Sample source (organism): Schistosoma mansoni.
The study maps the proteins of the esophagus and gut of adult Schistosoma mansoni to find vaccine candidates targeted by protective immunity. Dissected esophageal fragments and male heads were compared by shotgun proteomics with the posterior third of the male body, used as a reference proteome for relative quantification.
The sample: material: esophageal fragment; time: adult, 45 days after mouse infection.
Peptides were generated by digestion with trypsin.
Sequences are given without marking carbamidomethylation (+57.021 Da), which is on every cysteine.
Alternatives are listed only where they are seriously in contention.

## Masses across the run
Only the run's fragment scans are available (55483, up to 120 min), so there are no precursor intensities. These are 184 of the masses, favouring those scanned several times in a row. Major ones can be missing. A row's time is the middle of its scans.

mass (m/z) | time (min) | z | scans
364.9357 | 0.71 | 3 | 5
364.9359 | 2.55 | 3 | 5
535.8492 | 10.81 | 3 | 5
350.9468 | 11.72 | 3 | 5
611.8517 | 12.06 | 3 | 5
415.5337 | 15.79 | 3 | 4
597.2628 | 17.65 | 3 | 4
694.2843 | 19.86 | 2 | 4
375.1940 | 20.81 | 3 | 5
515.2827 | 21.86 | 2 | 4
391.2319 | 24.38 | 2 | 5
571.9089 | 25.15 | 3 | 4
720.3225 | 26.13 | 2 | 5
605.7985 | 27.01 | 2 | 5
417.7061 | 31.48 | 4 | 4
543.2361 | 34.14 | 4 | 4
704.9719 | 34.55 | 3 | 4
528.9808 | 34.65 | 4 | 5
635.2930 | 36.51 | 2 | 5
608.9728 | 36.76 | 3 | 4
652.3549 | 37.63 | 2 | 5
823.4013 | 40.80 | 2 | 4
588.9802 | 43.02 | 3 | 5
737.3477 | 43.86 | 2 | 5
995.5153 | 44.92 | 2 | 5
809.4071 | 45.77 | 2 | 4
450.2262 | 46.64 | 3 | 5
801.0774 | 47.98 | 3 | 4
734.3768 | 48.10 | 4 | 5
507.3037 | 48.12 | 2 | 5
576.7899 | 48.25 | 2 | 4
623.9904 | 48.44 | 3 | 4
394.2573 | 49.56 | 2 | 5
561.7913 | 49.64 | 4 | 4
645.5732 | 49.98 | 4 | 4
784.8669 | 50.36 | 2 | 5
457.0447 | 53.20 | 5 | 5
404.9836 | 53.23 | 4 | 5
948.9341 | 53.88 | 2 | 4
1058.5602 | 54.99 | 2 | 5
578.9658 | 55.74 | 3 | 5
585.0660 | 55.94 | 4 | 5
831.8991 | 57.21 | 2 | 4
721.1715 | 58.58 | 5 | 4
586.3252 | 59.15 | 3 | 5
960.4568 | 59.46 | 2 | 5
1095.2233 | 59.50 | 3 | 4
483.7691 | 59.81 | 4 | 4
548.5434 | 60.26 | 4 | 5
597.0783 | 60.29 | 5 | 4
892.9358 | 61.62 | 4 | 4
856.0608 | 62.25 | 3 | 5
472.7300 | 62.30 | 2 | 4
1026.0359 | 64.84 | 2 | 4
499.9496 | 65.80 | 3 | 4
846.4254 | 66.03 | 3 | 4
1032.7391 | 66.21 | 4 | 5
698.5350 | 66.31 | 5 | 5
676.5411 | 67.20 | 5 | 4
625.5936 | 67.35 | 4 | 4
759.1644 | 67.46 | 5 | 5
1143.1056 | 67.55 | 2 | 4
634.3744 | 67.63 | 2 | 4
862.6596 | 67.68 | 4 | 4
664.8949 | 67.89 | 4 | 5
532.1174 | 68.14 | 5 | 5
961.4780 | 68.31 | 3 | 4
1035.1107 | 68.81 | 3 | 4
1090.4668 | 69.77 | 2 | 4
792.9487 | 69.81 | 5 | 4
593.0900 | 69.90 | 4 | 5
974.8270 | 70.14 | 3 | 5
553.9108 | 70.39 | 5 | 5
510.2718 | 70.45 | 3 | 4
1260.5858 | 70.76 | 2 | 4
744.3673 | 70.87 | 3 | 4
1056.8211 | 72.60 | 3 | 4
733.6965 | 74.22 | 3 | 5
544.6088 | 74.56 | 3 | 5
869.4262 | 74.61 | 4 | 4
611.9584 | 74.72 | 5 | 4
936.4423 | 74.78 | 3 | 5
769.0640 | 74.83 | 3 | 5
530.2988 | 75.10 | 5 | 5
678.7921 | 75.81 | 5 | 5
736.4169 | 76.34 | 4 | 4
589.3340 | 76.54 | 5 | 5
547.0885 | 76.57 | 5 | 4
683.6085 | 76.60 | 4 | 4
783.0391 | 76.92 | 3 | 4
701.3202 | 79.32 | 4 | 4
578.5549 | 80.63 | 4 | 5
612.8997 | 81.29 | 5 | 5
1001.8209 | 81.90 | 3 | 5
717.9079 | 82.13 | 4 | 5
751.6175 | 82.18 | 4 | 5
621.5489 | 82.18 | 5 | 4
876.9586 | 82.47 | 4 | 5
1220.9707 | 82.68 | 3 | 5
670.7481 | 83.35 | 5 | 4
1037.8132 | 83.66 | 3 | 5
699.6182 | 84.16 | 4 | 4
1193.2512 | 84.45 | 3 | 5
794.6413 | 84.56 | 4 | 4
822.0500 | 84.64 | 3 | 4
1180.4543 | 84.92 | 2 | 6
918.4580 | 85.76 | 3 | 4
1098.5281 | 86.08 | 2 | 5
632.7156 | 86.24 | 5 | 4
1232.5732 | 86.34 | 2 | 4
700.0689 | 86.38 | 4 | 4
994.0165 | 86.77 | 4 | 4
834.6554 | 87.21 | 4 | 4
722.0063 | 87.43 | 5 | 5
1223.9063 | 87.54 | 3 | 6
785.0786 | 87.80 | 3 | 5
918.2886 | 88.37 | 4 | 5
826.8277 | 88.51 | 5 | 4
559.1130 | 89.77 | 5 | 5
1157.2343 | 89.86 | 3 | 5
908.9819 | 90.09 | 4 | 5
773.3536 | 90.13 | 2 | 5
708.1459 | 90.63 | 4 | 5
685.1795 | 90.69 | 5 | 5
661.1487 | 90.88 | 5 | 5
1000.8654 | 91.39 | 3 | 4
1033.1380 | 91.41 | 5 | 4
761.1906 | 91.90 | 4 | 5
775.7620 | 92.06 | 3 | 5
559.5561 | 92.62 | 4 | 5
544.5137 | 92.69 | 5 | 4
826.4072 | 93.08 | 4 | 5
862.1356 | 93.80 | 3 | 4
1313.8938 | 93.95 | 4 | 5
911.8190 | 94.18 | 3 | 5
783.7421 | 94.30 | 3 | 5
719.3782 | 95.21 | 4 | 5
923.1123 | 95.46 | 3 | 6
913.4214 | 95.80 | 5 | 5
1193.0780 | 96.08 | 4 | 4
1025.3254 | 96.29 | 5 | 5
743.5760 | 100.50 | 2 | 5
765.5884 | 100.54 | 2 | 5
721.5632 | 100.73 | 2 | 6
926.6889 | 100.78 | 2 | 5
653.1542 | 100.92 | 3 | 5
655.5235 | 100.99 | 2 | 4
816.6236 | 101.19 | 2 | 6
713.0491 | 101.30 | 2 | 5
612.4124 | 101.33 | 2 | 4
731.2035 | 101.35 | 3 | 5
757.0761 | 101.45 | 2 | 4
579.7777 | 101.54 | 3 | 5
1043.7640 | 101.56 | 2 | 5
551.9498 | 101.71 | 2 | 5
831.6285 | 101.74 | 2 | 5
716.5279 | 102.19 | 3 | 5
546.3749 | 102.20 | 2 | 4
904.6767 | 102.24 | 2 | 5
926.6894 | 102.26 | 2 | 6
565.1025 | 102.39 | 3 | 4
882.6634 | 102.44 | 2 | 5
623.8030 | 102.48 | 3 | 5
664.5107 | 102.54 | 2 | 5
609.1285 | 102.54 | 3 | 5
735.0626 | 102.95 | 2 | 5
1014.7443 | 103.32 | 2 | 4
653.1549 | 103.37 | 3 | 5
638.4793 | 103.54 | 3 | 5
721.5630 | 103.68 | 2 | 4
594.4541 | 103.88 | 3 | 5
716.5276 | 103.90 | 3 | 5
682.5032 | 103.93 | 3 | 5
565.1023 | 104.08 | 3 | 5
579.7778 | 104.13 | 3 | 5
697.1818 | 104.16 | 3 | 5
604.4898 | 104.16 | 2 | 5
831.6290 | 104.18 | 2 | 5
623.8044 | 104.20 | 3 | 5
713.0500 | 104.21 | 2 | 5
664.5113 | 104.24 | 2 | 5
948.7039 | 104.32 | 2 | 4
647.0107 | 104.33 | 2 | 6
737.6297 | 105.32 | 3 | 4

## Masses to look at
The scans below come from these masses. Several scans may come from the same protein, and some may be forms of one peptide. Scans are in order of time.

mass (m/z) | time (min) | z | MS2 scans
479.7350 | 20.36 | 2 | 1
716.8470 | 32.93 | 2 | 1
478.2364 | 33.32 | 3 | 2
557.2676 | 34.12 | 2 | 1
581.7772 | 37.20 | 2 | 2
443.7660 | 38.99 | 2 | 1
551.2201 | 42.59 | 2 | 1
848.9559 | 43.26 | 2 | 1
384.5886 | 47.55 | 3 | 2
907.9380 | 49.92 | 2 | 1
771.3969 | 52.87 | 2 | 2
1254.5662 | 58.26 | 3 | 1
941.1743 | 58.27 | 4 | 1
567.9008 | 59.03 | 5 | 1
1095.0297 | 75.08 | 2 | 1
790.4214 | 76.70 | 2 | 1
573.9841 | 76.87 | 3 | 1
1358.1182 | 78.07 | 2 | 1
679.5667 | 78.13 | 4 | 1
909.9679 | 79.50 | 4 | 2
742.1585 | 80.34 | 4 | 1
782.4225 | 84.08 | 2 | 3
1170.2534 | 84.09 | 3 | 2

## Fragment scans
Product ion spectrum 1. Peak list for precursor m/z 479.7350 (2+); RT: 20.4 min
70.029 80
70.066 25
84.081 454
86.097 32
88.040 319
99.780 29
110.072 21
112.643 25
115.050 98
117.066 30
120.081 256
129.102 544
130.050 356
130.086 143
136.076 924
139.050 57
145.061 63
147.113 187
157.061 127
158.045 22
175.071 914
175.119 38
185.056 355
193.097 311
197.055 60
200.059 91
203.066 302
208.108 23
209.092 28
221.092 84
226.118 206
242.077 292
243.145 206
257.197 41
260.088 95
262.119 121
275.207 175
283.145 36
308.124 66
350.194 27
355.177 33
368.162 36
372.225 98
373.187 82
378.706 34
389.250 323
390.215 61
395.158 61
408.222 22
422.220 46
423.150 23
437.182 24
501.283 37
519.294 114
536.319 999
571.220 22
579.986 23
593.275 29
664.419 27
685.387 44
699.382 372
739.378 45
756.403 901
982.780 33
Peptide call: DSGYFNKK
Est. probability: 99%
Close rivals: none
Source protein: Major egg antigen (A0A5K4F2D7)
Assignments:
y4	536.319
imm(Y)	136.076
a2	175.071
y6	756.403
y1-H2O	129.102
imm(K-NH3)	84.081
y5	699.382
b2-H2O	185.056
y3	389.250
a1	88.040
GY-CO internal	193.097
b2	203.066
b3-H2O	242.077
imm(F)	120.081
NK internal	243.145
y1	147.113
y2	275.207
y1-NH3	130.086
FN internal	262.119
y4-NH3	519.294
y3-NH3	372.225
b3	260.088
GY internal	221.092
SGY internal	308.124
SG internal	145.061
FNK internal	390.215
a4	395.158
y7^2+	422.220
y6-NH3	739.378
y2-H2O	257.197
GYF internal	368.162
y6^2+	378.706
SG-CO internal	117.066
y5^2+	350.194
b4	423.150

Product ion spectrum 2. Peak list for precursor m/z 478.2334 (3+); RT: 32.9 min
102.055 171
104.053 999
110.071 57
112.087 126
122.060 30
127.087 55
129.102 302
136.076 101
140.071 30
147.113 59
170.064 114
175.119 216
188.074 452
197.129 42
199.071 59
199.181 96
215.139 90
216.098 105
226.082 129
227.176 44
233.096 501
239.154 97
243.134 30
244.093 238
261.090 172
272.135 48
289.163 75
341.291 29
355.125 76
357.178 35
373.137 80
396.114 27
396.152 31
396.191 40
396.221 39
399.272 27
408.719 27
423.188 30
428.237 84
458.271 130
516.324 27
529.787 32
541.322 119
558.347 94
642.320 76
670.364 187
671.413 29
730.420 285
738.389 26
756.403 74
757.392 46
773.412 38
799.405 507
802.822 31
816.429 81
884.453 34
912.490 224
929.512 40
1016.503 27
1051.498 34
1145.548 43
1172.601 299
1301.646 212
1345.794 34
Peptide call: MENEIEEIRNR
Est. probability: 99%
Close rivals: none
Source protein: Major egg antigen (A0A5K4F2D7)
Assignments:
imm(M)	104.053
y6-NH3	799.405
a2	233.096
y9	1172.601
EN internal	244.093
y7-NH3	912.490
y1	175.119
y10	1301.646
y5-NH3	670.364
b2	261.090
imm(E)	102.055
EN-H2O internal	226.082
imm(R-NH3)	112.087
y4-NH3	541.322
EN-CO internal	216.098
y4	558.347
EI-CO internal	215.139
y3-NH3	428.237
y6	816.429
ENE internal	373.137
ENE-H2O internal	355.125
y10-H2O^2+	642.320
y2	289.163
y2-NH3	272.135
y7	929.512
NEI internal	357.178
y8^2+	529.787
EI internal	243.134
y6^2+	408.719

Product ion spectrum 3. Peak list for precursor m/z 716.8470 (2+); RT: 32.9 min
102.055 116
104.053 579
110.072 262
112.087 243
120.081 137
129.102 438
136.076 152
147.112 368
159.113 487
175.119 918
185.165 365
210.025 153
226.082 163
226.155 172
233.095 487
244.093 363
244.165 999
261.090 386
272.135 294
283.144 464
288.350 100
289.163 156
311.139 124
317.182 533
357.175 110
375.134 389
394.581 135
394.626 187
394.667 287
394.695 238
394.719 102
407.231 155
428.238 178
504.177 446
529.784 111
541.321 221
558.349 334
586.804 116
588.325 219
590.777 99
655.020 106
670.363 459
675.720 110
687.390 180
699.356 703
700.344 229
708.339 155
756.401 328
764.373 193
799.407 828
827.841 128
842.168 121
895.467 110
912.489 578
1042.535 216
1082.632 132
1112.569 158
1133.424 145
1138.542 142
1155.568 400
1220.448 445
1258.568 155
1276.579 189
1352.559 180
Same neutral mass as scan 2, in a different charge state and at about the same time. The peaks in common include scan 2's b2, y1, y2, y4 and y8^2+.
Peptide call: MENEIEEIRNR
Est. probability: 99%
Close rivals: none
Source protein: Major egg antigen (A0A5K4F2D7)
Assignments:
y1	175.119
y6-NH3	799.407
imm(M)	104.053
y7-NH3	912.489
a2	233.095
y5-NH3	670.363
b4	504.177
y9-NH3	1155.568
b3	375.134
b2	261.090
EN internal	244.093
y4	558.349
y2-NH3	272.135
imm(R-NH3)	112.087
y4-NH3	541.321
y5	687.390
y3-NH3	428.238
EN-H2O internal	226.082
y2	289.163
precursor-NH3^2+	708.339
b10	1258.568
imm(E)	102.055
y9^2+	586.804
y8^2+	529.784
NEI internal	357.175

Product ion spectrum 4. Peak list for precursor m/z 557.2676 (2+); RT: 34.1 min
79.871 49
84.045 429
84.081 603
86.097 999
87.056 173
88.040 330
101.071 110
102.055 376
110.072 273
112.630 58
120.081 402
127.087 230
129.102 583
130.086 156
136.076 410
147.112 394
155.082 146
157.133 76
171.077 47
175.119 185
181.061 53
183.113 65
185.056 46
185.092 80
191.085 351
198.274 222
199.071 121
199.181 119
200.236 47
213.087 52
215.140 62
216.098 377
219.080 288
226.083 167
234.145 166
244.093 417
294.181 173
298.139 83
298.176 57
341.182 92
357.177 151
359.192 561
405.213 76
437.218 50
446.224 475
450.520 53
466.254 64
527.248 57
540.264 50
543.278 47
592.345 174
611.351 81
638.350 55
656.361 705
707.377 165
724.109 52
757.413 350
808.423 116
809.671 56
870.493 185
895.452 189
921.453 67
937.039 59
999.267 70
Peptide call: M[+15.9949]ASTDGLQFK
Est. probability: 99%
Close rivals: none
Source protein: Signal recognition particle subunit SRP72 (SRP72, P49965)
Assignments:
imm(L/I)	86.097
imm(K-NH3)	84.081
y1-H2O	129.102
imm(Q-NH3)	84.045
imm(F)	120.081
y1	147.112
a2	191.085
imm(D)	88.040
b2	219.080
y8	895.452
y5	592.345
y2	294.181
y6	707.377
y1-NH3	130.086
b2-CH4SO	155.082
y7	808.423
imm(Q)	101.071
y3-NH3	405.213

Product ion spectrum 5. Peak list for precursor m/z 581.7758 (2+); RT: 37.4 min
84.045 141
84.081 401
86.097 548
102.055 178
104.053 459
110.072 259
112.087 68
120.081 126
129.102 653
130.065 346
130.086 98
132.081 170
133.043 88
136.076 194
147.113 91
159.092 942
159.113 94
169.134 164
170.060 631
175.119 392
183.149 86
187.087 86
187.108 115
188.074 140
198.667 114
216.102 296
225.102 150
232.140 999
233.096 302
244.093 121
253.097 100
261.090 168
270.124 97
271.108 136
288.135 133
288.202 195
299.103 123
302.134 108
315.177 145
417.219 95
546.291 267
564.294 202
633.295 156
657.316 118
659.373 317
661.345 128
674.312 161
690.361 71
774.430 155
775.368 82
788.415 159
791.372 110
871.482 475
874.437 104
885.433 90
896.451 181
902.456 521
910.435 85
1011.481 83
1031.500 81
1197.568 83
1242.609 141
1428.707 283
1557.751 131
Against scan 2, the neutral mass is about 270.14 Da lighter. Shared peaks include scan 2's b2 and y1. Shifted by that mass: scan 2's y4 to 288.202 (y2 here), y6 to 546.291 (y4 here), y7 to 659.373 (y5 here), y9 to 902.456 (y7 here), y10 to 1031.500 (y8 here).
Peptide call: MENEIEEIR
Est. probability: 99%
Close rivals: none
Source protein: Major egg antigen (A0A5K4F2D7)
Assignments:
imm(L/I)	86.097
y7	902.456
imm(M)	104.053
y1	175.119
y5	659.373
a2	233.096
y4	546.291
y2	288.202
imm(E)	102.055
b2	261.090
y6	788.415
imm(E-H2O)	84.045
y7-NH3	885.433
y8	1031.500
imm(R-NH3)	112.087
Probable second peptide in the scan: WESVDVTPRPTEDGR, 3+, precursor 581.95. Ions: y2 232.140, y6 674.312, y11 1242.609, y13 1428.707, y14 1557.751

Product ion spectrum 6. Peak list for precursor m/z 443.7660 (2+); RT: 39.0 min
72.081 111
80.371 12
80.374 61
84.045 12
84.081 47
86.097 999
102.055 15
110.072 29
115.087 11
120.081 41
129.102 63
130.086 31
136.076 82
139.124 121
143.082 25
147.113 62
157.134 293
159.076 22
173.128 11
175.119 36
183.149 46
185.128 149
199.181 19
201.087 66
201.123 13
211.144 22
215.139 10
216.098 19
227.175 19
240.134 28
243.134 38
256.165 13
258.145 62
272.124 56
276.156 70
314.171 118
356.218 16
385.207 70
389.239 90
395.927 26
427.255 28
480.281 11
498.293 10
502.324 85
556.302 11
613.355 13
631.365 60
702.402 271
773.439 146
Peptide call: LAAELLEK
Est. probability: 99%
Close rivals: none
Source protein: Signal recognition particle subunit SRP72 (SRP72, P49965)
Assignments:
imm(L/I)	86.097
a2	157.134
y6	702.402
b2	185.128
y7	773.439
AEL internal	314.171
y3	389.239
y4	502.324
y2	276.156
b4	385.207
AE internal	201.087
y1-H2O	129.102
y2-H2O	258.145
y1	147.113
y5	631.365
AAE internal	272.124
imm(K-NH3)	84.081
EL internal	243.134
y1-NH3	130.086
AELL internal	427.255
AA internal	143.082
LL-CO internal	199.181
LL internal	227.175
ELL internal	356.218
imm(E)	102.055
b3	256.165
y5-H2O	613.355
imm(E-H2O)	84.045
AA-CO internal	115.087
b5-H2O	480.281
EL-CO internal	215.139
b5	498.293

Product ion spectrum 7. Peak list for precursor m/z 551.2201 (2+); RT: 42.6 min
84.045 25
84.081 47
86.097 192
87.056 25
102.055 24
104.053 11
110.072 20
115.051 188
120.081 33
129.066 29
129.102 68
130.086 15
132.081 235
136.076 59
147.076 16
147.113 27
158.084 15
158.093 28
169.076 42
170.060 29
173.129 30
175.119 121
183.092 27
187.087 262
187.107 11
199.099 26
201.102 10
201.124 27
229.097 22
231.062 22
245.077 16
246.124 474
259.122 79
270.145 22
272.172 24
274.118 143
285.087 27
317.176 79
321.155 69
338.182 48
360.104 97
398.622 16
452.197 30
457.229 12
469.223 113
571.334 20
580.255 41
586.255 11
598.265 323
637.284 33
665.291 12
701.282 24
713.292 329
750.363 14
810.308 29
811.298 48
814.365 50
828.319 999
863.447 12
Peptide call: SWDDEMYR
Est. probability: 99%
Close rivals: none
Source protein: Major egg antigen (A0A5K4F2D7)
Assignments:
y6	828.319
a2	246.124
y5	713.292
y4	598.265
b2	274.118
y1	175.119
y3	469.223
DDE internal	360.104
y2-NH3	321.155
imm(Y)	136.076
y6-NH3	811.298
y2	338.182
y4-H2O	580.255
y3-NH3	452.197
y6-H2O	810.308
y1-NH3	158.093
imm(E-H2O)	84.045
imm(E)	102.055
DD internal	231.062
DE internal	245.077
imm(M)	104.053

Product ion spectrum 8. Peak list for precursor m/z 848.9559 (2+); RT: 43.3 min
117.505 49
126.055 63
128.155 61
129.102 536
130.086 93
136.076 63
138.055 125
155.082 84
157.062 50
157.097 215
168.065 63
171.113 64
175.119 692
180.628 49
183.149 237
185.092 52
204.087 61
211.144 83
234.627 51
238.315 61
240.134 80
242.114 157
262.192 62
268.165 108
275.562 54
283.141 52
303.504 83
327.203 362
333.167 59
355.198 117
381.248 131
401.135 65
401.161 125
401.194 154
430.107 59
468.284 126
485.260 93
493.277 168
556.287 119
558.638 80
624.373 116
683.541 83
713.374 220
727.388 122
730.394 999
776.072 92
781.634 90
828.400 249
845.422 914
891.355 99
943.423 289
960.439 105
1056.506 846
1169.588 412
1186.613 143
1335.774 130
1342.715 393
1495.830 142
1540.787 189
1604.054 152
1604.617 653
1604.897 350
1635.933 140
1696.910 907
Peptide call: GVSGPIILDDEVNGRR
Est. probability: 99%
Close rivals: none
Source protein: Major egg antigen (A0A5K4F2D7)
Assignments:
y6	730.394
y7	845.422
y9-NH3	1056.506
y1	175.119
a2	129.102
y10-NH3	1169.588
y8-NH3	943.423
y7-NH3	828.400
PI-CO internal	183.149
y6-NH3	713.374
b2	157.097
y14	1540.787
b6-H2O	493.277
SGP internal	242.114
y10	1186.613
GPII internal	381.248
y13^2+	727.388
SGPI internal	355.198
b7	624.373
GPI internal	268.165
y8	960.439
y4-NH3	485.260
GP internal	155.082
PI internal	211.144
b4-H2O	283.141

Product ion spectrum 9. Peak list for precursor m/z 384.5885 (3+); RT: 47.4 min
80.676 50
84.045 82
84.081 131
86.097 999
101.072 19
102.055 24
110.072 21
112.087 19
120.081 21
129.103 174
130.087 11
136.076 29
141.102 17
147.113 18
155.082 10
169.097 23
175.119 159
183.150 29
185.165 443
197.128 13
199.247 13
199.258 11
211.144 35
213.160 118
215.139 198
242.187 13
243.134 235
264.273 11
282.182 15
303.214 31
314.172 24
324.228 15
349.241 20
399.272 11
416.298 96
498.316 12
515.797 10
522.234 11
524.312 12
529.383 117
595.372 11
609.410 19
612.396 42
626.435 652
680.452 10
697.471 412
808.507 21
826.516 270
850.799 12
Peptide call: LVLEAPLLKR
Est. probability: 99%
Close rivals: none
Source protein: Major egg antigen (A0A5K4F2D7)
Assignments:
imm(L/I)	86.097
y5	626.435
a2	185.165
y6	697.471
y7	826.516
LE internal	243.134
LE-CO internal	215.139
y1	175.119
imm(K-NH3)	84.081
b2	213.160
y4	529.383
y3	416.298
imm(E-H2O)	84.045
PL internal	211.144
y2	303.214
PL-CO internal	183.150
imm(E)	102.055
LEA internal	314.172
AP internal	169.097
y7-H2O	808.507
y6^2+	349.241
imm(R-NH3)	112.087
y5-NH3	609.410
AP-CO internal	141.102
APL internal	282.182
PLL internal	324.228
LK internal	242.187
y3-NH3	399.272
y6-NH3	680.452

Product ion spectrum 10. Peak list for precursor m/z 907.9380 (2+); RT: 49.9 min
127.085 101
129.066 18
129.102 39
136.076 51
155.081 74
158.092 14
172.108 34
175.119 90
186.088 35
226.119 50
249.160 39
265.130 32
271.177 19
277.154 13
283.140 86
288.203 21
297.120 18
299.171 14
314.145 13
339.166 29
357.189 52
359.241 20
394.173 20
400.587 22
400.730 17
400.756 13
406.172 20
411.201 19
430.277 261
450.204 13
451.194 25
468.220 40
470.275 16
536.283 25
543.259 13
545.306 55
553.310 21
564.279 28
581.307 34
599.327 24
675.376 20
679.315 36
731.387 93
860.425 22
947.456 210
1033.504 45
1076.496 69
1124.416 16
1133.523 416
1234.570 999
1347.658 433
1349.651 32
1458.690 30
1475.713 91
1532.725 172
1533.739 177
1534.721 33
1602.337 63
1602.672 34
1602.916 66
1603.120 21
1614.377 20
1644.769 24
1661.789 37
Peptide call: GPQGQITGESEWDAAIR
Est. probability: 99%
Close rivals: none
Source protein: Signal recognition particle subunit SRP72 (SRP72, P49965)
Assignments:
y11	1234.570
y12	1347.658
y10	1133.523
y4	430.277
y8	947.456
y14 isotope	1533.739
y14	1532.725
a2	127.085
y6	731.387
y13	1475.713
y1	175.119
b3	283.140
b2	155.081
y9	1076.496
y5	545.306
PQ internal	226.119
b5	468.220
QG internal	186.088
b6	581.307
b3-H2O	265.130
y13-NH3	1458.690
b6-NH3	564.279
b5-NH3	451.194
y7	860.425
y2	288.203
a6	553.310
y3	359.241
y2-NH3	271.177
PQGQ internal	411.201
GQI internal	299.171
y1-NH3	158.092
QGQ internal	314.145

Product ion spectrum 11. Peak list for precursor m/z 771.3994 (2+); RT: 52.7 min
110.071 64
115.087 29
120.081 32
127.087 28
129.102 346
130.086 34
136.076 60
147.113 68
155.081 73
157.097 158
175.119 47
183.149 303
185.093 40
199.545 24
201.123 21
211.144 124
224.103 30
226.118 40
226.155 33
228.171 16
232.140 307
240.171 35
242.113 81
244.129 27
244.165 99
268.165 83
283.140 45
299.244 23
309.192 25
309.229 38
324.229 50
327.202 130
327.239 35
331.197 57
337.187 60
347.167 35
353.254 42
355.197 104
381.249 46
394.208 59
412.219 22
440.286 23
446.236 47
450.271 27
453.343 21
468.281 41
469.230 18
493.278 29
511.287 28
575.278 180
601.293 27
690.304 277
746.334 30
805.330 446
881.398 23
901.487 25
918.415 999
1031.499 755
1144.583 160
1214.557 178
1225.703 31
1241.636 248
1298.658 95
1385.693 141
Relative to scan 8, this peptide measures about 155.11 Da lighter. Shared peaks include scan 8's b2 and y1. Shifted by that mass: that scan's y6 to 575.278 (y5 here), y7 to 690.304 (y6 here), y8 to 805.330 (y7 here), y10 to 1031.499 (y9 here), y14 to 1385.693 (y13 here).
Peptide call: GVSGPIILDDEVN[+0.9840]GR
Est. probability: 90%
Close rivals: none
Source protein: Major egg antigen (A0A5K4F2D7)
Assignments:
y8	918.415
y9	1031.499
y7	805.330
a2	129.102
y2	232.140
PI-CO internal	183.149
y6	690.304
y11	1241.636
y5	575.278
y10	1144.583
b2	157.097
y13	1385.693
PI internal	211.144
SGPI internal	355.197
y12	1298.658
GPI internal	268.165
SGP internal	242.113
GP internal	155.081
PII internal	324.229
y1	175.119
y4	446.236
GPII internal	381.249
b4-H2O	283.140
b3-H2O	226.118
y3	347.167
SGP-H2O internal	224.103
b6-H2O	493.278
GP-CO internal	127.087
b6	511.287
b3	244.129

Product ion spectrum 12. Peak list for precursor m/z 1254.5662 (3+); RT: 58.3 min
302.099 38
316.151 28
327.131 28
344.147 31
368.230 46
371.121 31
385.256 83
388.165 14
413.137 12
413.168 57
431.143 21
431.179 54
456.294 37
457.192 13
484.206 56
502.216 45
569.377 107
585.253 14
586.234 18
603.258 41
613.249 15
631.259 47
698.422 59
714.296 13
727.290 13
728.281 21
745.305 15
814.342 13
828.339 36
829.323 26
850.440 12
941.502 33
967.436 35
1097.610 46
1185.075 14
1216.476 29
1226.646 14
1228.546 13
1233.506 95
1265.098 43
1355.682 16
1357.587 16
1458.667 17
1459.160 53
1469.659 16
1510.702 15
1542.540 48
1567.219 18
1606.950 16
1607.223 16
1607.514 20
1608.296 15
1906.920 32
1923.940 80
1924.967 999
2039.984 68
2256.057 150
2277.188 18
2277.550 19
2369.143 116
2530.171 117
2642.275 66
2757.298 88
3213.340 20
Peptide call: SLDDAENTCNLCLSEDPELTEEERNEELAPIR
Est. probability: 99%
Close rivals: none
Source protein: Signal recognition particle subunit SRP72 (SRP72, P49965)
Assignments:
y16	1924.967
y19	2256.057
y20	2369.143
y5	569.377
b11	1233.506
y3	385.256
y17	2039.984
y22	2642.275
y6	698.422
b4-H2O	413.168
b5-H2O	484.206
b4	431.179
y24^2+ isotope	1459.160
b6	631.259
y9	1097.610
y3-NH3	368.230
b5	502.216
y21^2+	1265.098
DDA internal	302.099
y4	456.294
b8-H2O	828.339
y8	941.502
LDD internal	344.147
b11-NH3	1216.476
b3	316.151
b8-NH3	829.323
b7-NH3	728.281
DDAE internal	431.143
y24^2+	1458.667
y11	1355.682
b7	745.305
b6-H2O	613.249
y10	1226.646
y20^2+	1185.075
CNL internal	388.165
b7-H2O	727.290

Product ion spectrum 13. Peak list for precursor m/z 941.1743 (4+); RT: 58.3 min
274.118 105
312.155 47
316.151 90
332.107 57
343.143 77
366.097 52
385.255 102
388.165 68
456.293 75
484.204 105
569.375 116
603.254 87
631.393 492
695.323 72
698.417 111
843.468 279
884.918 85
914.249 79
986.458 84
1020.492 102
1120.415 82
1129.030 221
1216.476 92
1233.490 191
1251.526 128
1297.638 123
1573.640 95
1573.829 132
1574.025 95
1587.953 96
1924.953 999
Same neutral mass as scan 12, at another charge and at about the same time. Recurring here: that scan's b3, b11, y3, y4, y5, y6 and y16.
Peptide call: SLDDAENTCNLCLSEDPELTEEERNEELAPIR
Est. probability: 90%
Close rivals: none
Source protein: Signal recognition particle subunit SRP72 (SRP72, P49965)
Assignments:
y16	1924.953
b11	1233.490
y5	569.375
y6	698.417
b5-H2O	484.204
y17^2+	1020.492
y3	385.255
b11-NH3	1216.476
b3	316.151
b10	1120.415
y4	456.293
CNL internal	388.165
SED internal	332.107

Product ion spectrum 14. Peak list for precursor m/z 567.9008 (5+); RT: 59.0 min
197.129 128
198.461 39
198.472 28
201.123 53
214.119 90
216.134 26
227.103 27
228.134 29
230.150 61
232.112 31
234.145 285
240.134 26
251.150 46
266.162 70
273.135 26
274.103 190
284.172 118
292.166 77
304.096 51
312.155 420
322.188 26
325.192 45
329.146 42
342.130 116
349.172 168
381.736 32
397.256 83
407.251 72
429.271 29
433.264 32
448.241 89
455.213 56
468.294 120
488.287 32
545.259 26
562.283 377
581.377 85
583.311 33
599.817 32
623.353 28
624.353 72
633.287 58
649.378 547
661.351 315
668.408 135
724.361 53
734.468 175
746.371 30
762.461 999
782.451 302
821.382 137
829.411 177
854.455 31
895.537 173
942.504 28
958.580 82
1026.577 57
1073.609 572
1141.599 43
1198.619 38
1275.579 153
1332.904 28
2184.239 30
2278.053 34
Peptide call: RLHLEIPVDPVYKPEDLCVNVDSK
Est. probability: 99%
Close rivals: none
Source protein: Major egg antigen (A0A5K4F2D7)
Assignments:
b6	762.461
b9	1073.609
b5	649.378
PVD internal	312.155
y5	562.283
y6	661.351
y2	234.145
a6	734.468
y3	349.172
y11	1275.579
y7	821.382
PV internal	197.129
PED internal	342.130
VN internal	214.119
y4	448.241
b8	958.580
YK internal	292.166
b3	407.251
PEDL internal	455.213
LH internal	251.150
b5^2+	325.192
NVD internal	329.146
PVYK internal	488.287
b6^2+	381.736
b16-H2O^2+	942.504
PE internal	227.103
y5-NH3	545.259
y5-NH3^2+	273.135
y2-H2O	216.134
Probable second peptide in the scan: TKEEVHKELFAAGVTGDMLNSLALHK, 5+, precursor 568.50. Ions: b2 230.150, y2 284.172, y3 397.256, y4 468.294, y5 581.377, y6 668.408, b6 724.361, y7 782.451, y8 895.537, y9 1026.577, y10 1141.599, y11 1198.619

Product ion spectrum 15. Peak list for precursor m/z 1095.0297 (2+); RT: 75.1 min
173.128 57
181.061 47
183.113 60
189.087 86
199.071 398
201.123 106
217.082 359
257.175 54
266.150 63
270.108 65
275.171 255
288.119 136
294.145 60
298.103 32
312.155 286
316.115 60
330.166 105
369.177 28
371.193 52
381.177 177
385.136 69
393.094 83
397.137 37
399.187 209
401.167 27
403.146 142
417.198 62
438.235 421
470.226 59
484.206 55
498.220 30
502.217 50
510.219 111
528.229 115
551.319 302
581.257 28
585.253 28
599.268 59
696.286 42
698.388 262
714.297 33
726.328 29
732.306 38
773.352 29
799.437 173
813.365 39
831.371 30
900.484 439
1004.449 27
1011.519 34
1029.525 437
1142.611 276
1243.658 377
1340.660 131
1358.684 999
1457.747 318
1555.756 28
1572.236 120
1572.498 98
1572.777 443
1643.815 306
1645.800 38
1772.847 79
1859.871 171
Peptide call: ESLSEADVDTLETTFLYGAK
Est. probability: 99%
Close rivals: none
Source protein: Signal recognition particle subunit SRP72 (SRP72, P49965)
Assignments:
y12	1358.684
y14	1572.777
y8	900.484
y9	1029.525
y4	438.235
b2-H2O	199.071
y11	1243.658
b2	217.082
y13	1457.747
y15	1643.815
y5	551.319
b3-H2O	312.155
y10	1142.611
y6	698.388
y3	275.171
b4-H2O	399.187
y7	799.437
SEAD internal	403.146
SEA internal	288.119
b5-H2O	528.229
y2-NH3	201.123
b3	330.166
a2	189.087
y16	1772.847
SEA-H2O internal	270.108
b4	417.198
EAD internal	316.115
b6-H2O	599.268
b8-H2O	813.365
b7	732.306
y9-H2O	1011.519
b7-H2O	714.297
EAD-H2O internal	298.103
b8	831.371
y14-NH3	1555.756
ADVD internal	401.167

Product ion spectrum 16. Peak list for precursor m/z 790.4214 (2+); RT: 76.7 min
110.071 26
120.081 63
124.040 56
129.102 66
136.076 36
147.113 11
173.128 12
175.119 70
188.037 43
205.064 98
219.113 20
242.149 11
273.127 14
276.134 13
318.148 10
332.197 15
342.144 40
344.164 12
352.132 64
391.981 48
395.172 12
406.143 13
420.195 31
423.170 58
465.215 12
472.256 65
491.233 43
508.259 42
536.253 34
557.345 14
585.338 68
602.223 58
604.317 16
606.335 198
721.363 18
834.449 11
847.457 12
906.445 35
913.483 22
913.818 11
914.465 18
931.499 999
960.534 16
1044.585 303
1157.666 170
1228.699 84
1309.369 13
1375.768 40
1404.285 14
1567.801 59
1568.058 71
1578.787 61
Peptide call: GM[+15.9949]FALLPLDNFGLR
Est. probability: 99%
Close rivals: none
Source protein: Major egg antigen (A0A5K4F2D7)
Assignments:
y8	931.499
y9	1044.585
y5	606.335
y10	1157.666
b2	205.064
y11	1228.699
y1	175.119
b6-CH4SO	585.338
b5-CH4SO	472.256
b3	352.132
imm(F)	120.081
b4	423.170
a5	508.259
y12	1375.768
b5	536.253
y8-H2O	913.483
FA internal	219.113
y6	721.363
y8-NH3	914.465
FAL internal	332.197
a4	395.172
y7	834.449

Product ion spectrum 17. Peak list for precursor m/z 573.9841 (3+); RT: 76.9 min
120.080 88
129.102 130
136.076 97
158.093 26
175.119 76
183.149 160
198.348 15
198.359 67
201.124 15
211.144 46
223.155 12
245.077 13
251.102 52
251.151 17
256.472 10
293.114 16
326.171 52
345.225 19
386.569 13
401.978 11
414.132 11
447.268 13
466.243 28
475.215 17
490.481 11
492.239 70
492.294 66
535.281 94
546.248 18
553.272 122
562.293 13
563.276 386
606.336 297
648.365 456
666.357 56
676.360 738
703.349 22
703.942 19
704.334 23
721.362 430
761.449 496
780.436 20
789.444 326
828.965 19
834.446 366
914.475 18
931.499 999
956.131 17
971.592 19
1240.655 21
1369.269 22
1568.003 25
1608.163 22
Against scan 16, this peptide measures about 140.10 Da heavier. Shared peaks include that scan's y1, y5, y6, y7 and y8. Shifted by that mass: that scan's b3 to 492.239 (b4 here), b4 to 563.276 (b5 here), b5 to 676.360 (b6 here).
Peptide call: RGMFALLPLDNFGLR
Est. probability: 99%
Close rivals: none
Source protein: Major egg antigen (A0A5K4F2D7)
Assignments:
y8	931.499
b6	676.360
a7	761.449
a6	648.365
y6	721.362
b5	563.276
y7	834.446
b7	789.444
y5	606.336
LP-CO internal	183.149
a5	535.281
imm(F)	120.080
y1	175.119
b4	492.239
y4	492.294
PLD internal	326.171
LP internal	211.144
y1-NH3	158.093
y6-NH3	704.334
y6-H2O	703.349
y3	345.225
b5-NH3	546.248
y8-NH3	914.475
b4-NH3	475.215

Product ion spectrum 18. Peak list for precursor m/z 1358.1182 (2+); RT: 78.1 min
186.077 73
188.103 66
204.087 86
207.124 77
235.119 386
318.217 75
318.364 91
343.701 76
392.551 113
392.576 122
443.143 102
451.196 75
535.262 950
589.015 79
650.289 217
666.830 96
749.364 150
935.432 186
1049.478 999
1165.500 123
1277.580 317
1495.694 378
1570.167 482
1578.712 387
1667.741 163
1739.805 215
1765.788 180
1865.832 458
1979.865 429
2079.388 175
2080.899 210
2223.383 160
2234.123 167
Peptide call: LANTPHTDTWSDVIDNWVDSSWR
Est. probability: 90%
Close rivals: none
Source protein: Major egg antigen (A0A5K4F2D7)
Assignments:
y8	1049.478
y4	535.262
y15	1865.832
y13	1578.712
PH internal	235.119
y10	1277.580
y5	650.289
y7	935.432
y6	749.364
PH-CO internal	207.124

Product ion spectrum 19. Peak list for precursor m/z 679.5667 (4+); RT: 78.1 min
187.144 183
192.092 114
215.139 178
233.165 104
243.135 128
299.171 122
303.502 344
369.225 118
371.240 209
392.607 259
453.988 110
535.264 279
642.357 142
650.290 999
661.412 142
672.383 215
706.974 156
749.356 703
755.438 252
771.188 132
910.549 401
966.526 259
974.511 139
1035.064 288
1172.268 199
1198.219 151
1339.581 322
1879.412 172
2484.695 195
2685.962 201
Same neutral mass as scan 18, at another charge and at about the same time. Recurring here: scan 18's y4, y5 and y6.
Peptide call: LANTPHTDTWSDVIDNWVDSSWR
Est. probability: 60%
Close rivals: none
Source protein: Major egg antigen (A0A5K4F2D7), if the peptide is right
Assignments:
y5	650.290
y6	749.356
b12	1339.581
y4	535.264
b3	299.171

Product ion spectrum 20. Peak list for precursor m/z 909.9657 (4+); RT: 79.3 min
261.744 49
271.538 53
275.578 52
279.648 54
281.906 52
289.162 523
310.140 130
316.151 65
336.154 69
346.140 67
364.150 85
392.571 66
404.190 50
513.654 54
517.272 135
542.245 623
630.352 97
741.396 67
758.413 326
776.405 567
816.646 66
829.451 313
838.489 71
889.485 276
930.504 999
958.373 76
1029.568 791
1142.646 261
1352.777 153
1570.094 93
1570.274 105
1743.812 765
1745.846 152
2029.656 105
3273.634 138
Peptide call: KSSSLYAEFTHSYEIPETVDPLLVTAQLIDNR
Est. probability: 90%
Close rivals: none
Source protein: Major egg antigen (A0A5K4F2D7)
Assignments:
y8	930.504
y9	1029.568
b15	1743.812
PETVD internal	542.245
y2	289.162
y6	758.413
y7	829.451
y10	1142.646
y12	1352.777
y31-H2O^2+	1745.846
y4	517.272
y5	630.352
YAE internal	364.150
y6-NH3	741.396
YAE-H2O internal	346.140
TVD internal	316.151
y3	404.190

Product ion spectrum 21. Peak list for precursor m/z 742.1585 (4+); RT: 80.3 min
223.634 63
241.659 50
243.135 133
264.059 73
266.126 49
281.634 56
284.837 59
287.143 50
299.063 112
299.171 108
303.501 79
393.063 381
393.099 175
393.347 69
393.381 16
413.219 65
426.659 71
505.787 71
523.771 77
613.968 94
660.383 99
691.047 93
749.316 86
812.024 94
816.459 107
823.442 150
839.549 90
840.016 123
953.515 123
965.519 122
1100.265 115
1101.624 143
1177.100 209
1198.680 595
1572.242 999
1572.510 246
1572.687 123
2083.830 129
Peptide call: GHAAPILYAAWAQVGLFPESELLNLRK selected as M+1
Est. probability: 90%
Close rivals: none
Source protein: transketolase (A0A5K4F1T0)
Assignments:
y10	1198.680
b8	823.442
y9	1101.624
b10	965.519
AQV internal	299.171
b7	660.383
y18^3+	691.047
b3	266.126

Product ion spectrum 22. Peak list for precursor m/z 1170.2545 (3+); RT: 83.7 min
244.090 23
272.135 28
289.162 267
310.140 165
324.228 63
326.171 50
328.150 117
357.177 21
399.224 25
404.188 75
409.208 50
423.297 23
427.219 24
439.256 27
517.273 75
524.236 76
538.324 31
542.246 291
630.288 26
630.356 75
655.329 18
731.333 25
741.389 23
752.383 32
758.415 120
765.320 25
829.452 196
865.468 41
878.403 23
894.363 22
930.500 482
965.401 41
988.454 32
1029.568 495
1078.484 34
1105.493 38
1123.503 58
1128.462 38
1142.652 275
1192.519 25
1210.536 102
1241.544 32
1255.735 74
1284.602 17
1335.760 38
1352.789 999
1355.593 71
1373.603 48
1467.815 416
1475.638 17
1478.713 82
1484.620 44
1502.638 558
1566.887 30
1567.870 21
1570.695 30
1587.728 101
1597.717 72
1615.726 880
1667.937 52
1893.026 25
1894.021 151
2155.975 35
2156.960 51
Compared with scan 20, this peptide measures about 128.09 Da lighter. Recurring here: that scan's y4, y5, y6, y7, y8, y9, y10 and y12. Moved by the same mass: scan 20's b15 to 1615.726 (b14 here).
Peptide call: SSSLYAEFTHSYEIPETVDPLLVTAQLIDNR
Est. probability: 99%
Close rivals: none
Source protein: Major egg antigen (A0A5K4F2D7)
Assignments:
y12	1352.789
b14	1615.726
b13	1502.638
y9	1029.568
y8	930.500
y13	1467.815
PETVD internal	542.246
y10	1142.652
y2	289.162
y7	829.452
PET-H2O internal	310.140
y17	1894.021
y6	758.415
PET internal	328.150
b11	1210.536
a14	1587.728
y4	517.273
y5	630.356
y3	404.188
y11	1255.735
b14-H2O	1597.717
b12-H2O	1355.593
PLL internal	324.228
b10	1123.503
y15	1667.937
b19	2156.960
DPL internal	326.171
b12	1373.603
b13-H2O	1484.620
b10-H2O	1105.493
y12-NH3	1335.760
y14	1566.887
y2-NH3	272.135
DPLL internal	439.256
b11-H2O	1192.519
PETV internal	427.219
y6-NH3	741.389
PLLV internal	423.297
b3-H2O	244.090
b4-H2O	357.177

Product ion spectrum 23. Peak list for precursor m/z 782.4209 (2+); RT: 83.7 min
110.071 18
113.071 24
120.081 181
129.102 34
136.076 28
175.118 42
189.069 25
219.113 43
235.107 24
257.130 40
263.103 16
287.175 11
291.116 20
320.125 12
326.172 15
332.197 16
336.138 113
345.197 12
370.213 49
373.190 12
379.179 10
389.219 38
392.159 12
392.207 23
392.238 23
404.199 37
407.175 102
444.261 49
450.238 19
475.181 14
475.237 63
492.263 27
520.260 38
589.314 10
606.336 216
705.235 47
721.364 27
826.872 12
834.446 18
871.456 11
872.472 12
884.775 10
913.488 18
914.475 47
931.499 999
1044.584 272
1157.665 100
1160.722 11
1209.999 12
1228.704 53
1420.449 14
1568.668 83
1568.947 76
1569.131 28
Against scan 16, the neutral mass is about 16.00 Da lighter. Recurring here: scan 16's y1, y5, y6, y7, y8, y9, y10 and y11. Moved by the same mass: that scan's b2 to 189.069, b3 to 336.138, b4 to 407.175, b5 to 520.260.
Peptide call: GMFALLPLDNFGLR
Est. probability: 99%
Close rivals: none
Source protein: Major egg antigen (A0A5K4F2D7)
Assignments:
y8	931.499
y9	1044.584
y5	606.336
imm(F)	120.081
b3	336.138
b4	407.175
y10	1157.665
y11	1228.704
y8-NH3	914.475
FA internal	219.113
y1	175.118
b5	520.260
a5	492.263
y6	721.364
b2	189.069
y8-H2O	913.488
y7	834.446
FAL internal	332.197
PLD internal	326.172
y5-NH3	589.314
a4	379.179

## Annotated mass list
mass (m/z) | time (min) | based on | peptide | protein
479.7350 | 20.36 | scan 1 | DSGYFNKK | Major egg antigen (A0A5K4F2D7)
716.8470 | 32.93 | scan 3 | MENEIEEIRNR | Major egg antigen (A0A5K4F2D7)
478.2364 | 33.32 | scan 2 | MENEIEEIRNR | Major egg antigen (A0A5K4F2D7)
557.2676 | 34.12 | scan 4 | M[+15.9949]ASTDGLQFK | SRP72
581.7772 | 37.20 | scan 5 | MENEIEEIR | Major egg antigen (A0A5K4F2D7)
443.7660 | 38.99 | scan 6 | LAAELLEK | SRP72
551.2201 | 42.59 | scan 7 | SWDDEMYR | Major egg antigen (A0A5K4F2D7)
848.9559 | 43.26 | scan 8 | GVSGPIILDDEVNGRR | Major egg antigen (A0A5K4F2D7)
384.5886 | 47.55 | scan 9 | LVLEAPLLKR | Major egg antigen (A0A5K4F2D7)
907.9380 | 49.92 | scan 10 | GPQGQITGESEWDAAIR | SRP72
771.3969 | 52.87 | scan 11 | GVSGPIILDDEVN[+0.9840]GR | Major egg antigen (A0A5K4F2D7)
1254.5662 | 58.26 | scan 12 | SLDDAENTCNLCLSEDPELTEEERNEELAPIR | SRP72
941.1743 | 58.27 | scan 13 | SLDDAENTCNLCLSEDPELTEEERNEELAPIR | SRP72
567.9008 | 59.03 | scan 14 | RLHLEIPVDPVYKPEDLCVNVDSK | Major egg antigen (A0A5K4F2D7)
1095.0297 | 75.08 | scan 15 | ESLSEADVDTLETTFLYGAK | SRP72
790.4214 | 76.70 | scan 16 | GM[+15.9949]FALLPLDNFGLR | Major egg antigen (A0A5K4F2D7)
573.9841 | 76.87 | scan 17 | RGMFALLPLDNFGLR | Major egg antigen (A0A5K4F2D7)
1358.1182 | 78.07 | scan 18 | LANTPHTDTWSDVIDNWVDSSWR | Major egg antigen (A0A5K4F2D7)
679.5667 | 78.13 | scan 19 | LANTPHTDTWSDVIDNWVDSSWR (uncertain) | Major egg antigen (A0A5K4F2D7), if the peptide is right
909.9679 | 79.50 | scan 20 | KSSSLYAEFTHSYEIPETVDPLLVTAQLIDNR | Major egg antigen (A0A5K4F2D7)
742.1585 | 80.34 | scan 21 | GHAAPILYAAWAQVGLFPESELLNLRK selected as M+1 | transketolase (A0A5K4F1T0)
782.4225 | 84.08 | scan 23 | GMFALLPLDNFGLR | Major egg antigen (A0A5K4F2D7)
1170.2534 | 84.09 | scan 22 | SSSLYAEFTHSYEIPETVDPLLVTAQLIDNR | Major egg antigen (A0A5K4F2D7)

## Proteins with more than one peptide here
- Scans 1, 2, 3, 5, 7, 8, 9, 11, 14, 16, 17, 18, 20, 22 and 23: 13 peptides of Major egg antigen (A0A5K4F2D7). These scans cover residues 46-76, 79-93, 106-116, 258-296 and 308-356 of its 364 residues. Scan 19 may belong here too.
- Scans 4, 6, 10, 12, 13 and 15: 5 peptides of Signal recognition particle subunit SRP72 (SRP72, P49965). These scans cover residues 193-224, 283-292, 487-494, 543-562 and 656-672 of its 707 residues.